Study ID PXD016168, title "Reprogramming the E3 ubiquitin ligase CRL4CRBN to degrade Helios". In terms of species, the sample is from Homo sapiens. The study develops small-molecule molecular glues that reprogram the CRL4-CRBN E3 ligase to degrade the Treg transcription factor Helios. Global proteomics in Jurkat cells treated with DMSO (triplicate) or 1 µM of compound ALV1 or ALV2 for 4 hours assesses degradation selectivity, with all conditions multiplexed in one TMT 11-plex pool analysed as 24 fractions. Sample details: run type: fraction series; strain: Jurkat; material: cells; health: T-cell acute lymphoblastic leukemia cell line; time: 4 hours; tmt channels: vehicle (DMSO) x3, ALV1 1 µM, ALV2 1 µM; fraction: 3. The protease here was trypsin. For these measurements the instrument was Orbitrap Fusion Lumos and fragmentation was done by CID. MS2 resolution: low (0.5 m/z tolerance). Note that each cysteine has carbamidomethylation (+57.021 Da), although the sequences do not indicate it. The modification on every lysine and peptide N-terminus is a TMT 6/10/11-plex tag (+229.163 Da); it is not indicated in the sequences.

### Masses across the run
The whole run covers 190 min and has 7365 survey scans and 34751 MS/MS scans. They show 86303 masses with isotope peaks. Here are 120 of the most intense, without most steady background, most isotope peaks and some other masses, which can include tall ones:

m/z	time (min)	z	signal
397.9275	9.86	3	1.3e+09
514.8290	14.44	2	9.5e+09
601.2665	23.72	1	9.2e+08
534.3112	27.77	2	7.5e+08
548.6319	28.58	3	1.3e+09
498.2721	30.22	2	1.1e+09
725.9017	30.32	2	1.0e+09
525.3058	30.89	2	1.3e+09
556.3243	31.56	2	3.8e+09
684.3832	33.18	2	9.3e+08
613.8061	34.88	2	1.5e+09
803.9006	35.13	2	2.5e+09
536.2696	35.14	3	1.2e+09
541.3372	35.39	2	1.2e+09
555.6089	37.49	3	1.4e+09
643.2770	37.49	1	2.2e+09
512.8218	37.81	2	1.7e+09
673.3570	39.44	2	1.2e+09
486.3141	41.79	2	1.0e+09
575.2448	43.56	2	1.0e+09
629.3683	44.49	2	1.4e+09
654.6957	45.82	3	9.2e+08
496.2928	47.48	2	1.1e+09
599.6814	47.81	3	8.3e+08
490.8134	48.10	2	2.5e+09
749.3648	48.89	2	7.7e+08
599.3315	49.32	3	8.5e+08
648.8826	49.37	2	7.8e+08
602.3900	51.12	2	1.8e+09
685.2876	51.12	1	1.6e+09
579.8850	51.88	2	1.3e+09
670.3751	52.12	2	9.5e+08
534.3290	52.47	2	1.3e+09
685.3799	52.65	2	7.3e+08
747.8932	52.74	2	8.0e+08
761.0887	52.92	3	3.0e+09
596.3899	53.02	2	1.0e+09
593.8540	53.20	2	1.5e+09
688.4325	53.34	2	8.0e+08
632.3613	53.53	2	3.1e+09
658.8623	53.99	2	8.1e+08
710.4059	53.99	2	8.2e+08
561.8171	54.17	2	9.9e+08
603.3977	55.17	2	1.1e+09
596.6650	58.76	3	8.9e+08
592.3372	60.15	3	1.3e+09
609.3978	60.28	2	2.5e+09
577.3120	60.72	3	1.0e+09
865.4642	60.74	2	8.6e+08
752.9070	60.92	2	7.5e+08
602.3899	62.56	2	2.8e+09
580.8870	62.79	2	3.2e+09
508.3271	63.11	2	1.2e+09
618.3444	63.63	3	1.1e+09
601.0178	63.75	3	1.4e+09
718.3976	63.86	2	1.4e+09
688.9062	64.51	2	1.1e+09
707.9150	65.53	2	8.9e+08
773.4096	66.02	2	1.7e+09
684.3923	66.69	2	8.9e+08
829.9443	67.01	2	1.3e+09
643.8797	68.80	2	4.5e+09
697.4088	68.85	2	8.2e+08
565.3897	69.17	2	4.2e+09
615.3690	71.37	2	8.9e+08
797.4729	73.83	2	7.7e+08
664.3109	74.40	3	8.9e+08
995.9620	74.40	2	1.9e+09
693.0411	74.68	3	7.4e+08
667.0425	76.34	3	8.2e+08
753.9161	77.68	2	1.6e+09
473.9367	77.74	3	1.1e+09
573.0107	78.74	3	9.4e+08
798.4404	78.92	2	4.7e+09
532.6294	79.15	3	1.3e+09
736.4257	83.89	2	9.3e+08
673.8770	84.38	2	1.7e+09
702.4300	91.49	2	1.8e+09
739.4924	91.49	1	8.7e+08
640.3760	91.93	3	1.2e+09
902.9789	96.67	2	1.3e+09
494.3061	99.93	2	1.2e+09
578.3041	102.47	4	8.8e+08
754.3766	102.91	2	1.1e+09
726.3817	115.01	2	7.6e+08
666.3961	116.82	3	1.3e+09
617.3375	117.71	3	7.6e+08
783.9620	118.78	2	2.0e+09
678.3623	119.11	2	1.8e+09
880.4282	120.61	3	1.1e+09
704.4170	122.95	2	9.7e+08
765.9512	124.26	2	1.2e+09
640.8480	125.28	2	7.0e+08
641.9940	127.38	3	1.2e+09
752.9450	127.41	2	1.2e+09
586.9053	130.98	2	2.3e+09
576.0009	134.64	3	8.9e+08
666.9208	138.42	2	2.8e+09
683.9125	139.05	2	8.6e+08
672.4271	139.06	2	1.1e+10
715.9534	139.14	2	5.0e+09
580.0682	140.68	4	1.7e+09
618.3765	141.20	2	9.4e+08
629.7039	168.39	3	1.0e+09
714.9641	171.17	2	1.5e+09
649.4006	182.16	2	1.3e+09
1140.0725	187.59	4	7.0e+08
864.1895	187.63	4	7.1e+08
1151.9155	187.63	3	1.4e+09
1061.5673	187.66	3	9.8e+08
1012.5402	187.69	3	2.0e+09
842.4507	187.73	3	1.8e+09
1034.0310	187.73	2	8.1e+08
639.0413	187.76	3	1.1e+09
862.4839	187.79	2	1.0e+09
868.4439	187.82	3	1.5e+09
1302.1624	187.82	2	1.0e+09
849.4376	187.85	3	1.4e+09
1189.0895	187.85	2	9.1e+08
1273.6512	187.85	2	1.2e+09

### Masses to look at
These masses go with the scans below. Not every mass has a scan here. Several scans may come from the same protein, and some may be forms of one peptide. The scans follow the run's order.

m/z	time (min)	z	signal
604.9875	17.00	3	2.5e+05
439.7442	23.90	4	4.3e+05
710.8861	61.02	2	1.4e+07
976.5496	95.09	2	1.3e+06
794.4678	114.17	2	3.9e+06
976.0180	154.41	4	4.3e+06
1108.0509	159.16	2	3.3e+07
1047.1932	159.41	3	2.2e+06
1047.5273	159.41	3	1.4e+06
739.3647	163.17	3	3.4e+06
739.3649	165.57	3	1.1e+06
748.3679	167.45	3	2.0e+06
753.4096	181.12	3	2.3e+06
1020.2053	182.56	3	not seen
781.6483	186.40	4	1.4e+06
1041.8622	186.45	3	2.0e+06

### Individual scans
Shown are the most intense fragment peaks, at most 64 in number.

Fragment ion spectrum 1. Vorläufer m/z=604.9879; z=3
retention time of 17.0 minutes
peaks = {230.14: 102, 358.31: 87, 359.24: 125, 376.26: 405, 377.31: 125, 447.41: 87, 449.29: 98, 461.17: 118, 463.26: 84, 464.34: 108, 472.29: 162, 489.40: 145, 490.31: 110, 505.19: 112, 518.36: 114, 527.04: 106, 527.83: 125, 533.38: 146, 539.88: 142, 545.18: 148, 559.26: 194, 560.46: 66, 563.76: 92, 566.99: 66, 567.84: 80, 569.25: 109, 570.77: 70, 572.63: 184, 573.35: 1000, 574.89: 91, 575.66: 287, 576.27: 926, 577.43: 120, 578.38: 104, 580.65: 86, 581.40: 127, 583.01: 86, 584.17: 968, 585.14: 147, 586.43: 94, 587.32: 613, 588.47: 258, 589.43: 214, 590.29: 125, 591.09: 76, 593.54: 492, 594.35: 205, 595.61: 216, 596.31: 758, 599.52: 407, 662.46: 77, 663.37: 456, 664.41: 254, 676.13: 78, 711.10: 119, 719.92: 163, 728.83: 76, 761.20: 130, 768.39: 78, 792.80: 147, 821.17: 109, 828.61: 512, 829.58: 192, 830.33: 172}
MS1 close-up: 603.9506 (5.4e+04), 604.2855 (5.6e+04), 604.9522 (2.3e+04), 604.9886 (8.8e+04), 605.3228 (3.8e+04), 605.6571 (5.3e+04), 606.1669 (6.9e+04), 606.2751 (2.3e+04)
Call: YRNEENDSSLK (almost certain)
Protein: PWWP domain-containing protein 2A (PWWP2A, Q96N64)
Annotated peaks:
359.24	y1-NH3
376.26	y1
377.31	y1 13C
461.17	b5 2+
472.29	y2-NH3
489.40	y2
518.36	b6 2+
575.66	b7 2+ or y8 2+
663.37	y4 or b3
711.10	y10 2+

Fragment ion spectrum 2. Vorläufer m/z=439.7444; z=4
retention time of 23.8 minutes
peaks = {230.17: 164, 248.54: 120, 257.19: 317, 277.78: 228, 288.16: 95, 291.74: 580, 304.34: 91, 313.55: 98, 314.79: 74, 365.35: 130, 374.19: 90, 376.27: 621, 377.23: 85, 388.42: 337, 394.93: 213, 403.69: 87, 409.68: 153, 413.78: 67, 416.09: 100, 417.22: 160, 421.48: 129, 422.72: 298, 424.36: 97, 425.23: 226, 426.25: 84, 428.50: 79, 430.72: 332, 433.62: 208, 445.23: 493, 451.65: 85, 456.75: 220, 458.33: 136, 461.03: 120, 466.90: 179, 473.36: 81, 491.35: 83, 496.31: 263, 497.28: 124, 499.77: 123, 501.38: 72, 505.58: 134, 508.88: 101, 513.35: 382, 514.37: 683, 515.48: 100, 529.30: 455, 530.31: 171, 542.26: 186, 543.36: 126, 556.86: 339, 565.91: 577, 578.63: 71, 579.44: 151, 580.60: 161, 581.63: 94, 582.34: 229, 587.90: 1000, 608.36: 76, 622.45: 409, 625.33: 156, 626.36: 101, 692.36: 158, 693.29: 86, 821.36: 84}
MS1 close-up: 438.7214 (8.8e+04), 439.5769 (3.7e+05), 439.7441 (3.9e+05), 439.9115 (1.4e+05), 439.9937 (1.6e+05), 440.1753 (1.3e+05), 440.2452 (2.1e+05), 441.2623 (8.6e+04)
Call: SGAHFDATNLHK (almost certain)
Protein: Protein fem-1 homolog C (FEM1C, Q96JP0)
Annotated peaks:
257.19	y2 2+
291.74	b4 2+
365.35	b5 2+
374.19	b2
376.27	y1
377.23	y1 13C
413.78	b6-H2O 2+
417.22	a3
422.72	b6 2+
445.23	b3
456.75	y6 2+
458.33	b7 2+
508.88	b8 2+
513.35	y2
514.37	y7 2+
556.86	b9-H2O 2+
565.91	b9 2+
582.34	b4
587.90	y8 2+
608.36	y3-H2O
622.45	b10 2+

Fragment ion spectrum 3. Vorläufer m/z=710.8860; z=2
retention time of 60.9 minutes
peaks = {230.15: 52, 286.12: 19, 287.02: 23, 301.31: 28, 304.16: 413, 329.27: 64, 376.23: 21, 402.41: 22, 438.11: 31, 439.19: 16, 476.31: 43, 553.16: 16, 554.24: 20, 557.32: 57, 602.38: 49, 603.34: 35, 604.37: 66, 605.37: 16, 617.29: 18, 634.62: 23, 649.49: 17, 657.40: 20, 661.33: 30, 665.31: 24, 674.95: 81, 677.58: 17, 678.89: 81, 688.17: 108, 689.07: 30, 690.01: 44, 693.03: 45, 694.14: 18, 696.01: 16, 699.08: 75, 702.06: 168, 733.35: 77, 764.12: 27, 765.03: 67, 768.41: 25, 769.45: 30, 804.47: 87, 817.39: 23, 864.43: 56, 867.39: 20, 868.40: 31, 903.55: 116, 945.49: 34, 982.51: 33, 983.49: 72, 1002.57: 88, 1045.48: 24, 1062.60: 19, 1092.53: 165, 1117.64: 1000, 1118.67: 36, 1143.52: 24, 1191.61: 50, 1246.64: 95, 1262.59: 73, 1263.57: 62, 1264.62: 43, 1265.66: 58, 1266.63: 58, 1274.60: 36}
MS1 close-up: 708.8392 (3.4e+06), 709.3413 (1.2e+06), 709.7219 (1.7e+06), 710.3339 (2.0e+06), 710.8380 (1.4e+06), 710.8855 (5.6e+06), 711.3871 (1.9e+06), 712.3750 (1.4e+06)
Call: VFQEAVVDER (almost certain)
Protein: Nonsense-mediated mRNA decay factor SMG7 (SMG7, Q92540)
Annotated peaks:
286.12	y2-H2O
301.31	a1
304.16	y2
329.27	b1
476.31	b2
604.37	b3
605.37	b3 13C
617.29	y5
688.17	y6
689.07	y6 13C
702.06	precursor-H2O 2+
733.35	b4
804.47	b5
817.39	y7
903.55	b6
945.49	y8
1002.57	b7
1092.53	y9
1117.64	b8
1118.67	b8 13C
1246.64	b9

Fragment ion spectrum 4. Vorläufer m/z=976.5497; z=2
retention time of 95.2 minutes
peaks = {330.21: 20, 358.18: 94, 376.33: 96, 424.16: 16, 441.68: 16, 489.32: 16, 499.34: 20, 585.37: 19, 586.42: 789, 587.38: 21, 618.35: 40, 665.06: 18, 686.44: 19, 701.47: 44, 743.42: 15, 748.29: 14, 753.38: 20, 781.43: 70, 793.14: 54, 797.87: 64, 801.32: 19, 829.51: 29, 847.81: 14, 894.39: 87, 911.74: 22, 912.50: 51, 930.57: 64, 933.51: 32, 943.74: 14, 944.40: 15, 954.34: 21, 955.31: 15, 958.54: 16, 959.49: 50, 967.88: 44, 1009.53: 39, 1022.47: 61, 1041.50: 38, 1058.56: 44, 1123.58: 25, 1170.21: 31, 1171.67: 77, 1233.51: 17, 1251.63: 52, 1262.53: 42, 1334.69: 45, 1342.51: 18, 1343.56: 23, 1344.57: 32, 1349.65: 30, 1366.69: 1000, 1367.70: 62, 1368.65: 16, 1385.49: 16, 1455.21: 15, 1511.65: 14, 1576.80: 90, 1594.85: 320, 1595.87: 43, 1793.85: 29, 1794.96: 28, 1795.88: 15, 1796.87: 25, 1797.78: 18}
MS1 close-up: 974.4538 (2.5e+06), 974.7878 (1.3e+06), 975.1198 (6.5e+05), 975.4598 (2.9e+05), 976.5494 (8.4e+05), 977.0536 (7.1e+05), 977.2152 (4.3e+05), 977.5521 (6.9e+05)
Call: QPYYLQTQDPIK (almost certain)
Protein: Nonsense-mediated mRNA decay factor SMG7 (SMG7, Q92540)
Annotated peaks:
330.21	a1
358.18	b1
376.33	y1
489.32	y2
586.42	y3
587.38	y3 13C
618.35	b3
701.47	y4
753.38	a4
781.43	b4
797.87	y11 2+
829.51	y5
894.39	b5
912.50	y6-H2O
930.57	y6
1022.47	b6
1041.50	y7-NH3
1058.56	y7
1123.58	b7
1171.67	y8
1251.63	b8
1334.69	y9
1349.65	b9-NH3
1366.69	b9
1367.70	b9 13C
1576.80	b11
1594.85	y11
1595.87	y11 13C

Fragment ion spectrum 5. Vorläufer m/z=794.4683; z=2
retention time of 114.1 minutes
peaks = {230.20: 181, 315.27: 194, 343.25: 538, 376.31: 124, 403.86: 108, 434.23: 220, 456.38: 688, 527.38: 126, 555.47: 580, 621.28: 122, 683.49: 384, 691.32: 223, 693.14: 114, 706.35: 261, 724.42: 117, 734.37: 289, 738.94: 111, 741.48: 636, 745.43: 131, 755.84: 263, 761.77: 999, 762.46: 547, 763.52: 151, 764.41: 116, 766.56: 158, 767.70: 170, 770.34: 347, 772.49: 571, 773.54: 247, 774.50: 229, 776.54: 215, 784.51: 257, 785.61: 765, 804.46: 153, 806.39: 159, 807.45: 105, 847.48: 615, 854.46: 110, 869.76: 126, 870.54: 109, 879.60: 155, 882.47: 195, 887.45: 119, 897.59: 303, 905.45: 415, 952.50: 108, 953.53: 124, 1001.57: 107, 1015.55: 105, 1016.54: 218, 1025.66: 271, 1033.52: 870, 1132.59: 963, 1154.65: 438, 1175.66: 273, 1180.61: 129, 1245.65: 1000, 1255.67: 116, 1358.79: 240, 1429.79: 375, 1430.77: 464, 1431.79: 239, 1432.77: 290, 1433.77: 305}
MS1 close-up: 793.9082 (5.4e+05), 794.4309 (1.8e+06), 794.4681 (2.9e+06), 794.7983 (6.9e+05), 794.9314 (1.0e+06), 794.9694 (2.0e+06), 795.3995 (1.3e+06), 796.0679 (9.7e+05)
Call: LLVQTIQETTGR (almost certain)
Protein: WD repeat-containing protein 81 (WDR81, Q562E7)
Annotated peaks:
315.27	a1
343.25	b1
434.23	y4
456.38	b2
527.38	a3
555.47	b3
683.49	b4
691.32	y6
766.56	b5-H2O
784.51	b5
785.61	precursor-H2O 2+
804.46	y7
879.60	b6-H2O
887.45	y8-H2O
897.59	b6
905.45	y8
1015.55	y9-H2O
1016.54	y9-NH3
1025.66	b7
1033.52	y9
1132.59	y10
1154.65	b8
1245.65	y11
1255.67	b9

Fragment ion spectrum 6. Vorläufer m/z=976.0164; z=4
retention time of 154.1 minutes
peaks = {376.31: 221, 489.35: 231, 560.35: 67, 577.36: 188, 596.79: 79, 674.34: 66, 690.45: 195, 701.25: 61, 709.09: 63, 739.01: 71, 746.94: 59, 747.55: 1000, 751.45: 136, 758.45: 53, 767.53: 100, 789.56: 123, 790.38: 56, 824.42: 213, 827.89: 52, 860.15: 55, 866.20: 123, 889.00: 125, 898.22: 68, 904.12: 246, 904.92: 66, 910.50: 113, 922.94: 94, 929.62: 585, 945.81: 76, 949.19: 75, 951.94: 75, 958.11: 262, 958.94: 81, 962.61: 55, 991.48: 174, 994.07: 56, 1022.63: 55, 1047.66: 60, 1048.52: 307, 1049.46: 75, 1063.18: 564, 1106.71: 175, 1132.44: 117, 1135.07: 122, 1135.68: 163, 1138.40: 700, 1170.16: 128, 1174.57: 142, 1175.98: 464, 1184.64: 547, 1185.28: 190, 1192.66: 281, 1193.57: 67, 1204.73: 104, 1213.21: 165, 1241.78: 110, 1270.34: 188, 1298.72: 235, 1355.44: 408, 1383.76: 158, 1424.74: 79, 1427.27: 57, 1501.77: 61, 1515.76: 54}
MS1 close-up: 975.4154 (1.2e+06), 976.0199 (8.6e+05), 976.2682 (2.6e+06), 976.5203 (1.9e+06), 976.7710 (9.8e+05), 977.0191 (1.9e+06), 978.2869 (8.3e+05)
Call: IQIPNDSRPENPGPLGPISGVGGGGLGSGSDDNALK (almost certain)
Protein: WD repeat-containing protein 81 (WDR81, Q562E7)
Annotated peaks:
376.31	y1
489.35	y2
560.35	y3
577.36	b8 2+
596.79	y10 2+
674.34	y4
690.45	b10 2+
739.01	y14 2+
747.55	b11 2+
767.53	a5 or y15 2+
789.56	y5
790.38	y5 13C
824.42	b13 2+
889.00	y18 2+
910.50	b6
929.62	b15 2+
958.11	b16 2+
991.48	y7
994.07	y20 2+
1022.63	y21 2+
1048.52	y8
1049.46	y8 13C
1063.18	b18 2+
1106.71	b19 2+ or y33 3+
1135.07	b20 2+
1174.57	y10-H2O
1184.64	b21 2+
1192.66	y10
1193.57	y10 13C
1204.73	y25 2+
1213.21	b22 2+
1241.78	b23 2+
1270.34	b24 2+
1298.72	b25 2+
1355.44	b26 2+
1383.76	b27 2+
1427.27	b28 2+
1515.76	y15-H2O

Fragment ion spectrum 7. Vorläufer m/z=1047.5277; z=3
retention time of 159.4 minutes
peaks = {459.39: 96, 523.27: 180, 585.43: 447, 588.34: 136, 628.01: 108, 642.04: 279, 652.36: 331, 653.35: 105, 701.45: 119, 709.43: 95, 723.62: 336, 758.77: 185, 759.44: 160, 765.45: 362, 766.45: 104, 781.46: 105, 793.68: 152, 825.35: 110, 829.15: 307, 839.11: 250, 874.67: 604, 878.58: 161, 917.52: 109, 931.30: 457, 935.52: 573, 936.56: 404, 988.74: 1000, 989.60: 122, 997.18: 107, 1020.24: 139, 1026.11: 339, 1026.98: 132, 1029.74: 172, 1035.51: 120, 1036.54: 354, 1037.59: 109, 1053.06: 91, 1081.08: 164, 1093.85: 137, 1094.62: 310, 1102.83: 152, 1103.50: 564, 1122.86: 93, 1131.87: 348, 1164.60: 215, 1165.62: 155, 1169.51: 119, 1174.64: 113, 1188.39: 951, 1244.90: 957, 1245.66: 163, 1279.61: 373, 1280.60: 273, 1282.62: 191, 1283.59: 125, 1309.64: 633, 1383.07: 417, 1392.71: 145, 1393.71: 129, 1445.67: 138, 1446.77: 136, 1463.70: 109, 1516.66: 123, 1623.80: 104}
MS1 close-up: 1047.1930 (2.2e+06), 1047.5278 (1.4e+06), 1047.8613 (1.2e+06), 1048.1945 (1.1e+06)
Call: TAAN[+0.9840]GHCIDIYACALDQTGLLEM[+15.9949]K (more likely than not) / TAANGHCIDIYACALDQTGLLEM[+15.9949]K at M+1 (less likely)
Deamidation and a 13C precursor both add about 1 Da.
Protein: Protein transport protein Sec23B (SEC23B, Q15437)
Annotated peaks (first sequence):
523.27	y2
588.34	b4
652.36	y3
653.35	y3 13C
759.44	b12 2+
765.45	y4
766.45	y4 13C
839.11	y13-H2O 2+ or b13 2+
874.67	b14 2+
878.58	y5
917.52	y6-H2O
931.30	b15 2+
935.52	y6
936.56	y6 13C
988.74	b16 2+
1036.54	y7
1037.59	y7 13C
1053.06	b17 2+
1094.62	b18-H2O 2+
1103.50	b18 2+
1131.87	b19 2+
1164.60	y8
1165.62	y8 13C
1188.39	b20 2+
1244.90	b21 2+
1279.61	y9
1280.60	y9 13C
1309.64	b22 2+
1383.07	b23 2+
1392.71	y10
1393.71	y10 13C
1445.67	y11-H2O
1463.70	y11
1623.80	y12

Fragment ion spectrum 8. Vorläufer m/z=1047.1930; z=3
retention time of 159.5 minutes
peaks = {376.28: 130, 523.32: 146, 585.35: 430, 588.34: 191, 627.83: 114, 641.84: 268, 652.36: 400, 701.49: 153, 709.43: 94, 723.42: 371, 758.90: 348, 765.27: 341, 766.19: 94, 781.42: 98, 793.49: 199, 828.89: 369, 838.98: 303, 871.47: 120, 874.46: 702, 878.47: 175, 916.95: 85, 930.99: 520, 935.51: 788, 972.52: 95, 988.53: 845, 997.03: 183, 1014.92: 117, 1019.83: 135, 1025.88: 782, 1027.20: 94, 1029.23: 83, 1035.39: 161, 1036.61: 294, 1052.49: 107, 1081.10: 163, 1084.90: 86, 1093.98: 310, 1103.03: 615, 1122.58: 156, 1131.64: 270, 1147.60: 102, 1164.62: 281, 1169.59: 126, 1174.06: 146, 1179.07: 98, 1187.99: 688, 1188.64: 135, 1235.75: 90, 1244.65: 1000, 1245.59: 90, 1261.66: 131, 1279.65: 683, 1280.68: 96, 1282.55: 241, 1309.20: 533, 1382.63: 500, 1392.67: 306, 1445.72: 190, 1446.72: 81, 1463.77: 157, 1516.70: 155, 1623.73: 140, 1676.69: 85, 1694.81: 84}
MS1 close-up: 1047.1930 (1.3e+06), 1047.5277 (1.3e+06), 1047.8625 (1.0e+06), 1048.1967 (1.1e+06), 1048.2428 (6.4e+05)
Call: TAANGHCIDIYACALDQTGLLEM[+15.9949]K (almost certain)
Protein: Protein transport protein Sec23B (SEC23B, Q15437)
Annotated peaks:
376.28	y1
523.32	y2
585.35	b9 2+
641.84	b10 2+
652.36	y3
723.42	b11 2+
758.90	b12 2+
765.27	y4
766.19	y4 13C
781.42	b6
838.98	b13 2+
874.46	b14 2+
878.47	y5
930.99	b15 2+
935.51	y6
988.53	b16 2+
1036.61	y7
1052.49	b17 2+
1093.98	b18-H2O 2+
1103.03	b18 2+
1122.58	b19-H2O 2+
1131.64	b19 2+
1147.60	y8-NH3
1164.62	y8
1169.59	b9
1179.07	b20-H2O 2+
1187.99	b20 2+
1235.75	b21-H2O 2+
1244.65	b21 2+
1261.66	y9-H2O
1279.65	y9
1280.68	y9 13C
1282.55	b10
1309.20	b22 2+
1382.63	b23 2+
1392.67	y10
1445.72	b11
1463.77	y11
1516.70	b12
1623.73	y12
1676.69	b13
1694.81	y13

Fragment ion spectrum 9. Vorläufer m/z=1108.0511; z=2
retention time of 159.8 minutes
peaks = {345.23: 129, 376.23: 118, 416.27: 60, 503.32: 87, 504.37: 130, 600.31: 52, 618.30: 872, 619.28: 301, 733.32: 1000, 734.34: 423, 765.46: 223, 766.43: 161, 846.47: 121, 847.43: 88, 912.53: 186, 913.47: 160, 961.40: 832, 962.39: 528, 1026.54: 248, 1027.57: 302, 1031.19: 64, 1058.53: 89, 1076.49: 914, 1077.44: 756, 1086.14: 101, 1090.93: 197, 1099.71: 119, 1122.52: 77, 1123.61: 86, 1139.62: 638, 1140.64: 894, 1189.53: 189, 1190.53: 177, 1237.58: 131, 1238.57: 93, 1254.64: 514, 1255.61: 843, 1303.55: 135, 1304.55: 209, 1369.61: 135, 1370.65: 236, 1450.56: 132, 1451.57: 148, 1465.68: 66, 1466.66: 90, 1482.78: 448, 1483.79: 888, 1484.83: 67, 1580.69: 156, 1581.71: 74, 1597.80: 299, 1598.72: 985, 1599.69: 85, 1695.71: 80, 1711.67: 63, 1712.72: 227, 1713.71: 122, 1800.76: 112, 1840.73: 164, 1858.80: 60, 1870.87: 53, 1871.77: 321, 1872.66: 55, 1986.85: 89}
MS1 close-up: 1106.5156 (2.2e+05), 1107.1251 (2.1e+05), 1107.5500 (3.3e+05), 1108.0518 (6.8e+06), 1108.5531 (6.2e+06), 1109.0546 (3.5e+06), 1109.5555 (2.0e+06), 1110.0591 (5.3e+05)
Call: DASDDLDDLNFFNQK (almost certain)
Protein: Eukaryotic translation initiation factor 2 subunit 2 (EIF2S2, P20042)
Annotated peaks:
345.23	b1
376.23	y1
416.27	b2
503.32	b3
504.37	y2
618.30	b4 or y3
733.32	b5
734.34	b5 13C
765.46	y4
846.47	b6
912.53	y5
961.40	b7
962.39	b7 13C
1026.54	y6
1058.53	b8-H2O
1076.49	b8
1077.44	b8 13C
1122.52	y7-NH3
1139.62	y7
1189.53	b9
1190.53	b9 13C
1237.58	y8-NH3
1238.57	y8-NH3 13C
1254.64	y8
1303.55	b10
1369.61	y9
1450.56	b11
1451.57	b11 13C
1465.68	y10-NH3
1482.78	y10
1580.69	b12-NH3
1581.71	b12-NH3 13C
1597.80	y11
1695.71	y12-NH3
1711.67	b13
1712.72	y12
1713.71	y12 13C
1870.87	y14

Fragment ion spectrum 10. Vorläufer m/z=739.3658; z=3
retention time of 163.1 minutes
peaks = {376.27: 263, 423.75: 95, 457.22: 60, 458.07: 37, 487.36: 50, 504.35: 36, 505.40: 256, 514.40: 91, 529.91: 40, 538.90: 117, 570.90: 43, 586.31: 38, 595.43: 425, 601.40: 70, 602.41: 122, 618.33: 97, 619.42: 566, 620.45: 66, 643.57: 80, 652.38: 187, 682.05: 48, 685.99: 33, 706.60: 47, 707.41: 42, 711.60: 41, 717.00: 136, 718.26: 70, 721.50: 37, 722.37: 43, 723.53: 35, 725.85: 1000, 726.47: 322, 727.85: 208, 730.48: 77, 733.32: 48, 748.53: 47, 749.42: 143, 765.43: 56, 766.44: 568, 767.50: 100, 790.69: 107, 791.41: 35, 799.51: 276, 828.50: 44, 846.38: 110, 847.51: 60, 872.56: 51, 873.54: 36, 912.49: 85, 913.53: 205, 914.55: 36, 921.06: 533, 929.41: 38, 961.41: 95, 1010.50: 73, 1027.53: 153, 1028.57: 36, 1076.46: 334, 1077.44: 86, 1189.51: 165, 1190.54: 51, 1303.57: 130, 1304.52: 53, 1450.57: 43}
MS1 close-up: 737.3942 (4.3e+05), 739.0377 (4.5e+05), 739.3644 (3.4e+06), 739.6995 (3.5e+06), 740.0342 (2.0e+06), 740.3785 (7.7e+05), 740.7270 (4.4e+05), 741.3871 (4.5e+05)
Compared with scan 9, this peptide measures about 0.99 Da heavier. Shared peaks include scan 9's b5, b6, b7, b8, b9, b10, b11 and y1.
Call: DASDDLDDLNFFNQ[+0.9840]K (highly likely) / DASDDLDDLNFFN[+0.9840]QK (less likely)
Positional isomers that this scan does not fully resolve.
Protein: Eukaryotic translation initiation factor 2 subunit 2 (EIF2S2, P20042)
Annotated peaks (first sequence):
376.27	y1
423.75	b6 2+
457.22	y5 2+
487.36	y2-H2O
505.40	y2
514.40	y6 2+
529.91	b8-H2O 2+
538.90	b8 2+
570.90	y7 2+
586.31	b9-H2O 2+
595.43	b9 2+
601.40	y3-H2O
602.41	y3-NH3
618.33	b4
619.42	y3
620.45	y3 13C
652.38	b10 2+
685.99	y9 2+
717.00	b11-H2O 2+
725.85	b11 2+
733.32	b5
749.42	y4-NH3
766.44	y4
767.50	y4 13C
799.51	b12 2+
846.38	b6
913.53	y5
914.55	y5 13C
921.06	b14 2+
961.41	b7
1010.50	y6-NH3
1027.53	y6
1028.57	y6 13C
1076.46	b8
1077.44	b8 13C
1189.51	b9
1190.54	b9 13C
1303.57	b10
1304.52	b10 13C
1450.57	b11

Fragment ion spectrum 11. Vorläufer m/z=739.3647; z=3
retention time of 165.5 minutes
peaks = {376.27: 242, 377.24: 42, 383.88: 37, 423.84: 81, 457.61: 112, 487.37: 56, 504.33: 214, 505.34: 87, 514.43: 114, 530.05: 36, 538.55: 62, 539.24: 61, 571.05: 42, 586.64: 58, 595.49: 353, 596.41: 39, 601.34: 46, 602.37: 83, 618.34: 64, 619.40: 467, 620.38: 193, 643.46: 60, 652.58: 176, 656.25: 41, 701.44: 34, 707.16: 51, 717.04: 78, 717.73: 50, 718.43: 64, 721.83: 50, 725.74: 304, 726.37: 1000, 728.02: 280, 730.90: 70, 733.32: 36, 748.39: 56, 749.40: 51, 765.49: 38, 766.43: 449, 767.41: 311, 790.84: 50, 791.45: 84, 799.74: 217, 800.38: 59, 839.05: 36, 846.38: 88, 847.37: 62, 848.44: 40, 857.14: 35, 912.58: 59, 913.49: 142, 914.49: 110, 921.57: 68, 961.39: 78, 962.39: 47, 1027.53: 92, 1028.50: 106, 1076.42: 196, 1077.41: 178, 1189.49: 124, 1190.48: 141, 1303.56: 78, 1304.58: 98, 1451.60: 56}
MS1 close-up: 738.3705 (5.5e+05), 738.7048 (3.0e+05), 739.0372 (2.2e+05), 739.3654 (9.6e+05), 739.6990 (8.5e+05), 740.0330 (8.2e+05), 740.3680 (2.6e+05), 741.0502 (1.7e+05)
The same precursor as scan 10, but 2 min later. A modification may sit on another residue here, which would move the fragments between the two sites. Recurring here: scan 10's b11 2+, y1, y3, y4, y5, y6, y6 2+ and y7 2+.
Call: DASDDLDDLNFFN[+0.9840]QK (more likely than not) / DASDDLDDLNFFNQ[+0.9840]K (less likely)
Positional isomers that this scan does not fully resolve.
Protein: Eukaryotic translation initiation factor 2 subunit 2 (EIF2S2, P20042)
Annotated peaks (first sequence):
376.27	y1
377.24	y1 13C
383.88	y4 2+
423.84	b6 2+
487.37	y2-NH3
504.33	y2
505.34	y2 13C
514.43	y6 2+
571.05	y7 2+
595.49	b9 2+
601.34	y3-H2O
602.37	y3-NH3
618.34	b4
619.40	y3
620.38	y3 13C
643.46	b10-H2O 2+
652.58	b10 2+
725.74	b11 2+
733.32	b5
748.39	y4-H2O
766.43	y4
799.74	b12 2+ or y11 2+
846.38	b6
847.37	b6 13C
913.49	y5
961.39	b7
962.39	b7 13C
1027.53	y6
1076.42	b8
1189.49	b9
1303.56	b10

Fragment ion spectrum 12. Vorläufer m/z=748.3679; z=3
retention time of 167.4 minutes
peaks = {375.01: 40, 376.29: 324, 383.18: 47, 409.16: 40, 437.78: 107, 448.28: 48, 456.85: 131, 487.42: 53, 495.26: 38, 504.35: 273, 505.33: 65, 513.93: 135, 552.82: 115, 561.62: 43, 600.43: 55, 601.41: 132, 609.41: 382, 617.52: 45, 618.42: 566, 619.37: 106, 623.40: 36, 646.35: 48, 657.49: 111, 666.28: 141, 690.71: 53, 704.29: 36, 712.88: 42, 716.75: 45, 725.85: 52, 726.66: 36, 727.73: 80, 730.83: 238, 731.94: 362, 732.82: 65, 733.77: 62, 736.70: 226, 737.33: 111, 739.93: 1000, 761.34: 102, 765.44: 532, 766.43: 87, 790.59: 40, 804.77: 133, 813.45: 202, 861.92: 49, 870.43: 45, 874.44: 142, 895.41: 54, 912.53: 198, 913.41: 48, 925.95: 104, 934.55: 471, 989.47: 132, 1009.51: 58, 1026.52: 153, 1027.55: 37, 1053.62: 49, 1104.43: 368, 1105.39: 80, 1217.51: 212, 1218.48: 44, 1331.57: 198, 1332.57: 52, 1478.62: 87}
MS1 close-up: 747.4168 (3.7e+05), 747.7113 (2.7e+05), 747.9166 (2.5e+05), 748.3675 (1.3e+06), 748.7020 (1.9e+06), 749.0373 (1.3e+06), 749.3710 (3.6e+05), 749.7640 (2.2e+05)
Against scan 9, the neutral mass is about 27.99 Da heavier. Recurring here: that scan's y1, y2, y4, y5 and y6. Shifted by that mass: that scan's b5 to 761.34, b6 to 874.44, b7 to 989.47, b8 to 1104.43, b9 to 1217.51.
Call: DAS[+27.9949]DDLDDLNFFNQK (highly likely)
Protein: Eukaryotic translation initiation factor 2 subunit 2 (EIF2S2, P20042)
Annotated peaks:
376.29	y1
383.18	y4 2+
437.78	b6 2+
456.85	y5 2+
487.42	y2-NH3
495.26	b7 2+
504.35	y2
505.33	y2 13C
513.93	y6 2+
552.82	b8 2+
601.41	y3-NH3
609.41	b9 2+
618.42	y3
619.37	y3 13C
646.35	b4
657.49	b10-H2O 2+
666.28	b10 2+
730.83	b11-H2O 2+
739.93	b11 2+
761.34	b5
765.44	y4
766.43	y4 13C
790.59	y11-H2O 2+
813.45	b12 2+
870.43	b13 2+
874.44	b6
895.41	y5-NH3
912.53	y5
913.41	y5 13C
934.55	b14 2+
989.47	b7
1009.51	y6-NH3
1026.52	y6
1027.55	y6 13C
1104.43	b8
1105.39	b8 13C
1217.51	b9
1218.48	b9 13C
1331.57	b10
1332.57	b10 13C
1478.62	b11

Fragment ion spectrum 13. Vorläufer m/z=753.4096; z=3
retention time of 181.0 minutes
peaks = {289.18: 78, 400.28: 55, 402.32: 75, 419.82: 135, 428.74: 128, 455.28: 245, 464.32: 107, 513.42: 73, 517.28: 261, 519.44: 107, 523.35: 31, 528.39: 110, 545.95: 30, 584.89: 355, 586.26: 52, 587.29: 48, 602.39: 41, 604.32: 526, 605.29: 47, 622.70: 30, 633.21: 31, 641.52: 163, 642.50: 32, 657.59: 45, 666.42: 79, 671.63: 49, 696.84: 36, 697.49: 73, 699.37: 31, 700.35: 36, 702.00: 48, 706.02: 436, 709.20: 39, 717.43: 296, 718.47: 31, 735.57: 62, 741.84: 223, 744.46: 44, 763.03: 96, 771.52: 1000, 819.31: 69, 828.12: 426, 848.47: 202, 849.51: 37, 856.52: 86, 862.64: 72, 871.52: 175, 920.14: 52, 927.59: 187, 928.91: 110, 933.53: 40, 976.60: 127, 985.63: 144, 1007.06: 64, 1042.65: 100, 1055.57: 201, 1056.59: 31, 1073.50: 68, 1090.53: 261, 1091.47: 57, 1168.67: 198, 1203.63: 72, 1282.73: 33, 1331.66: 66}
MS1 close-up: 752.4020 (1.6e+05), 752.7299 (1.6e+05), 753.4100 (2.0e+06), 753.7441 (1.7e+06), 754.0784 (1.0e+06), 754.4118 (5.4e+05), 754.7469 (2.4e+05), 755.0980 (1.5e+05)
Call: AVLQNTAQINQMLSDLNR (almost certain)
Protein: MHC class II regulatory factor RFX1 (RFX1, P22670)
Annotated peaks:
289.18	y2
400.28	b2
402.32	y3
428.74	b6 2+
464.32	b7 2+
513.42	b3
517.28	y4
528.39	b8 2+
545.95	y9 2+
584.89	b9 2+
586.26	y5-H2O
602.39	y10 2+
604.32	y5
605.29	y5 13C
641.52	b4
642.50	b4 13C
666.42	y11 2+
699.37	y6-H2O
700.35	y6-NH3
702.00	y12 2+
706.02	b11 2+
717.43	y6
718.47	y6 13C
771.52	b12 2+
828.12	b13 2+
848.47	y7
849.51	y7 13C
856.52	b6
862.64	b14-H2O 2+
871.52	b14 2+
920.14	b15-H2O 2+
927.59	b7
928.91	b15 2+
976.60	y8
985.63	b16 2+
1042.65	b17 2+
1055.57	b8
1056.59	b8 13C
1073.50	y9-NH3
1090.53	y9
1091.47	y9 13C
1168.67	b9
1203.63	y10
1282.73	b10
1331.66	y11

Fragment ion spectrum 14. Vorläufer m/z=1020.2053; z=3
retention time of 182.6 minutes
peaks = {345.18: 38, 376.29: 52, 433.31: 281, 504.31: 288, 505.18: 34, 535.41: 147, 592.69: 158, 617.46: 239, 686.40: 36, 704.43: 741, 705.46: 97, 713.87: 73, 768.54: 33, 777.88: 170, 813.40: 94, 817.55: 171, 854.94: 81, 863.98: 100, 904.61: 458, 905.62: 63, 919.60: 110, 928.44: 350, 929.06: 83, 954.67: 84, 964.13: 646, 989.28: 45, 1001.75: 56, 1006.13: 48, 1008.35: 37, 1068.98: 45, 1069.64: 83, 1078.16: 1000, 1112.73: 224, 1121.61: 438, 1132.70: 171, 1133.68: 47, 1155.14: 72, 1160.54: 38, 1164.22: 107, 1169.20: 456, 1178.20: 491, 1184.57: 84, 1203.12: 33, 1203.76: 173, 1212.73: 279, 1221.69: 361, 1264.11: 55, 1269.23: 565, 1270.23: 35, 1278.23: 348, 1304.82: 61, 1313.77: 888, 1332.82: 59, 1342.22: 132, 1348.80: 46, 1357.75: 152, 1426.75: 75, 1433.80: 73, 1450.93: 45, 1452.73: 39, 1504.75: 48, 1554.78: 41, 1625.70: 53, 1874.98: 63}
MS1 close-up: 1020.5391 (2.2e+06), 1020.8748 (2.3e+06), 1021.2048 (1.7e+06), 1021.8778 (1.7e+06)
Call: DRPVAGEDDLEQATEALDSISLAGK (almost certain)
Protein: WD repeat-containing protein 81 (WDR81, Q562E7)
Annotated peaks:
345.18	b1
376.29	y1
433.31	y2
504.31	y3
505.18	y3 13C
535.41	b8 2+
592.69	b9 2+
617.46	y4
686.40	y5-H2O
704.43	y5
705.46	y5 13C
713.87	b11 2+
768.54	b5
777.88	b12 2+
813.40	b13 2+
817.55	y6
854.94	b14-H2O 2+
863.98	b14 2+
904.61	y7
905.62	y7 13C
919.60	b15-H2O 2+
928.44	b15 2+
954.67	b7
964.13	b16 2+
1001.75	y8-H2O
1068.98	b18-H2O 2+
1069.64	b8
1078.16	b18 2+
1112.73	b19-H2O 2+
1121.61	b19 2+
1132.70	y9
1133.68	y9 13C
1169.20	b20-H2O 2+
1178.20	b20 2+
1184.57	b9
1203.76	y10
1212.73	b21-H2O 2+
1221.69	b21 2+
1269.23	b22-H2O 2+
1278.23	b22 2+
1304.82	b23-H2O 2+
1313.77	b23 2+
1332.82	y11
1342.22	b24 2+
1348.80	y24-H2O 2+
1357.75	y24 2+
1426.75	b11
1433.80	y12
1504.75	y13
1554.78	b12
1625.70	b13
1874.98	y16

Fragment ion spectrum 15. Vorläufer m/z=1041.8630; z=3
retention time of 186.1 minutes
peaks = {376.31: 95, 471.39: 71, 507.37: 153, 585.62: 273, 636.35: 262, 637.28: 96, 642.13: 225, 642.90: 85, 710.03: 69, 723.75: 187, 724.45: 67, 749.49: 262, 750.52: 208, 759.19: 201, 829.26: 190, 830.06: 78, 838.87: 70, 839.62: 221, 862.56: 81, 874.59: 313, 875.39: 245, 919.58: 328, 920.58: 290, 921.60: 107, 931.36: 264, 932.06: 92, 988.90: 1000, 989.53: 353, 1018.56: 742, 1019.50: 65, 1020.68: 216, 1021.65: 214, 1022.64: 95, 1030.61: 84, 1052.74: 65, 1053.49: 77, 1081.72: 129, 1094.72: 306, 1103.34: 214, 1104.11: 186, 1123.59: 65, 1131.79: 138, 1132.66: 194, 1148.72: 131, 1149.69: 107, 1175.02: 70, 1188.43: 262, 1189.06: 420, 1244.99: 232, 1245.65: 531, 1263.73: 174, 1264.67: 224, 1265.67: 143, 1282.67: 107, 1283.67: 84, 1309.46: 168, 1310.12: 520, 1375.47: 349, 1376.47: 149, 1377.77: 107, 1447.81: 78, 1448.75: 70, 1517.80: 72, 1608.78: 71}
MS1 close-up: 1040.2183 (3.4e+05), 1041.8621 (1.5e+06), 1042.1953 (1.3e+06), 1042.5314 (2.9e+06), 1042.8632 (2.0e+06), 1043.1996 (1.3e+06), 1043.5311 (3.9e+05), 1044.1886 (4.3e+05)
Against scan 8, the neutral mass is about 15.99 Da lighter. Shared peaks include scan 8's b16 2+, b17 2+, b18 2+, b19 2+, b20 2+, b21 2+, b22 2+ and y1. Moved by the same mass: scan 8's y2 to 507.37, y3 to 636.35, y4 to 749.49, y5 to 862.56, y6 to 919.58.
Call: TAANGHCIDIYACALDQTGLLEMK (almost certain)
Protein: Protein transport protein Sec23B (SEC23B, Q15437)
Annotated peaks:
376.31	y1
471.39	b7 2+
507.37	y2
585.62	b9 2+
636.35	y3
637.28	y3 13C
642.13	b10 2+
724.45	y11 2+
749.49	y4
759.19	b12 2+
838.87	b13 2+
862.56	y5
874.59	b14 2+
919.58	y6
931.36	b15 2+
932.06	y23 3+
988.90	b16 2+
1020.68	y7
1052.74	b17 2+
1103.34	b18 2+
1131.79	b19 2+
1148.72	y8
1149.69	y8 13C
1188.43	b20 2+
1244.99	b21 2+
1245.65	y9-H2O
1263.73	y9
1264.67	b10-H2O
1282.67	b10
1283.67	b10 13C
1309.46	b22 2+
1447.81	y11
1448.75	y11 13C

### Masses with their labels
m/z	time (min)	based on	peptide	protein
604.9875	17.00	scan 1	YRNEENDSSLK	PWWP2A
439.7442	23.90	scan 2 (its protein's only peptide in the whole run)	SGAHFDATNLHK	FEM1C (rests on one peptide)
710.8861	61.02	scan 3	VFQEAVVDER	SMG7
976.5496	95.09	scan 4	QPYYLQTQDPIK	SMG7
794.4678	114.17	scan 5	LLVQTIQETTGR	WDR81
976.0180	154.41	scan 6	IQIPNDSRPENPGPLGPISGVGGGGLGSGSDDNALK	WDR81
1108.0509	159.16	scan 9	DASDDLDDLNFFNQK	EIF2S2
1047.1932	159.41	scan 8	TAANGHCIDIYACALDQTGLLEM[+15.9949]K	SEC23B
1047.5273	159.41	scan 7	TAAN[+0.9840]GHCIDIYACALDQTGLLEM[+15.9949]K (uncertain)	SEC23B
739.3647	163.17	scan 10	DASDDLDDLNFFNQ[+0.9840]K (site uncertain)	EIF2S2
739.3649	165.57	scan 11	DASDDLDDLNFFN[+0.9840]QK (site uncertain)	EIF2S2
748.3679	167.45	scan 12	DAS[+27.9949]DDLDDLNFFNQK	EIF2S2
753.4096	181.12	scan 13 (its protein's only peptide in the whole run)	AVLQNTAQINQMLSDLNR	RFX1 (rests on one peptide)
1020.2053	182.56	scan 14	DRPVAGEDDLEQATEALDSISLAGK	WDR81
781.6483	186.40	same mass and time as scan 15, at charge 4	TAANGHCIDIYACALDQTGLLEMK	SEC23B
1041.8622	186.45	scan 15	TAANGHCIDIYACALDQTGLLEMK	SEC23B

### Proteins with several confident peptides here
- Scans 3 and 4: 2 peptides of Nonsense-mediated mRNA decay factor SMG7 (SMG7, Q92540). These scans cover residues 377-386 and 818-829 of its 1137 residues.
- Scans 5, 6 and 14: 3 peptides of WD repeat-containing protein 81 (WDR81, Q562E7). These scans cover residues 608-619, 650-674 and 1568-1603 of its 1941 residues.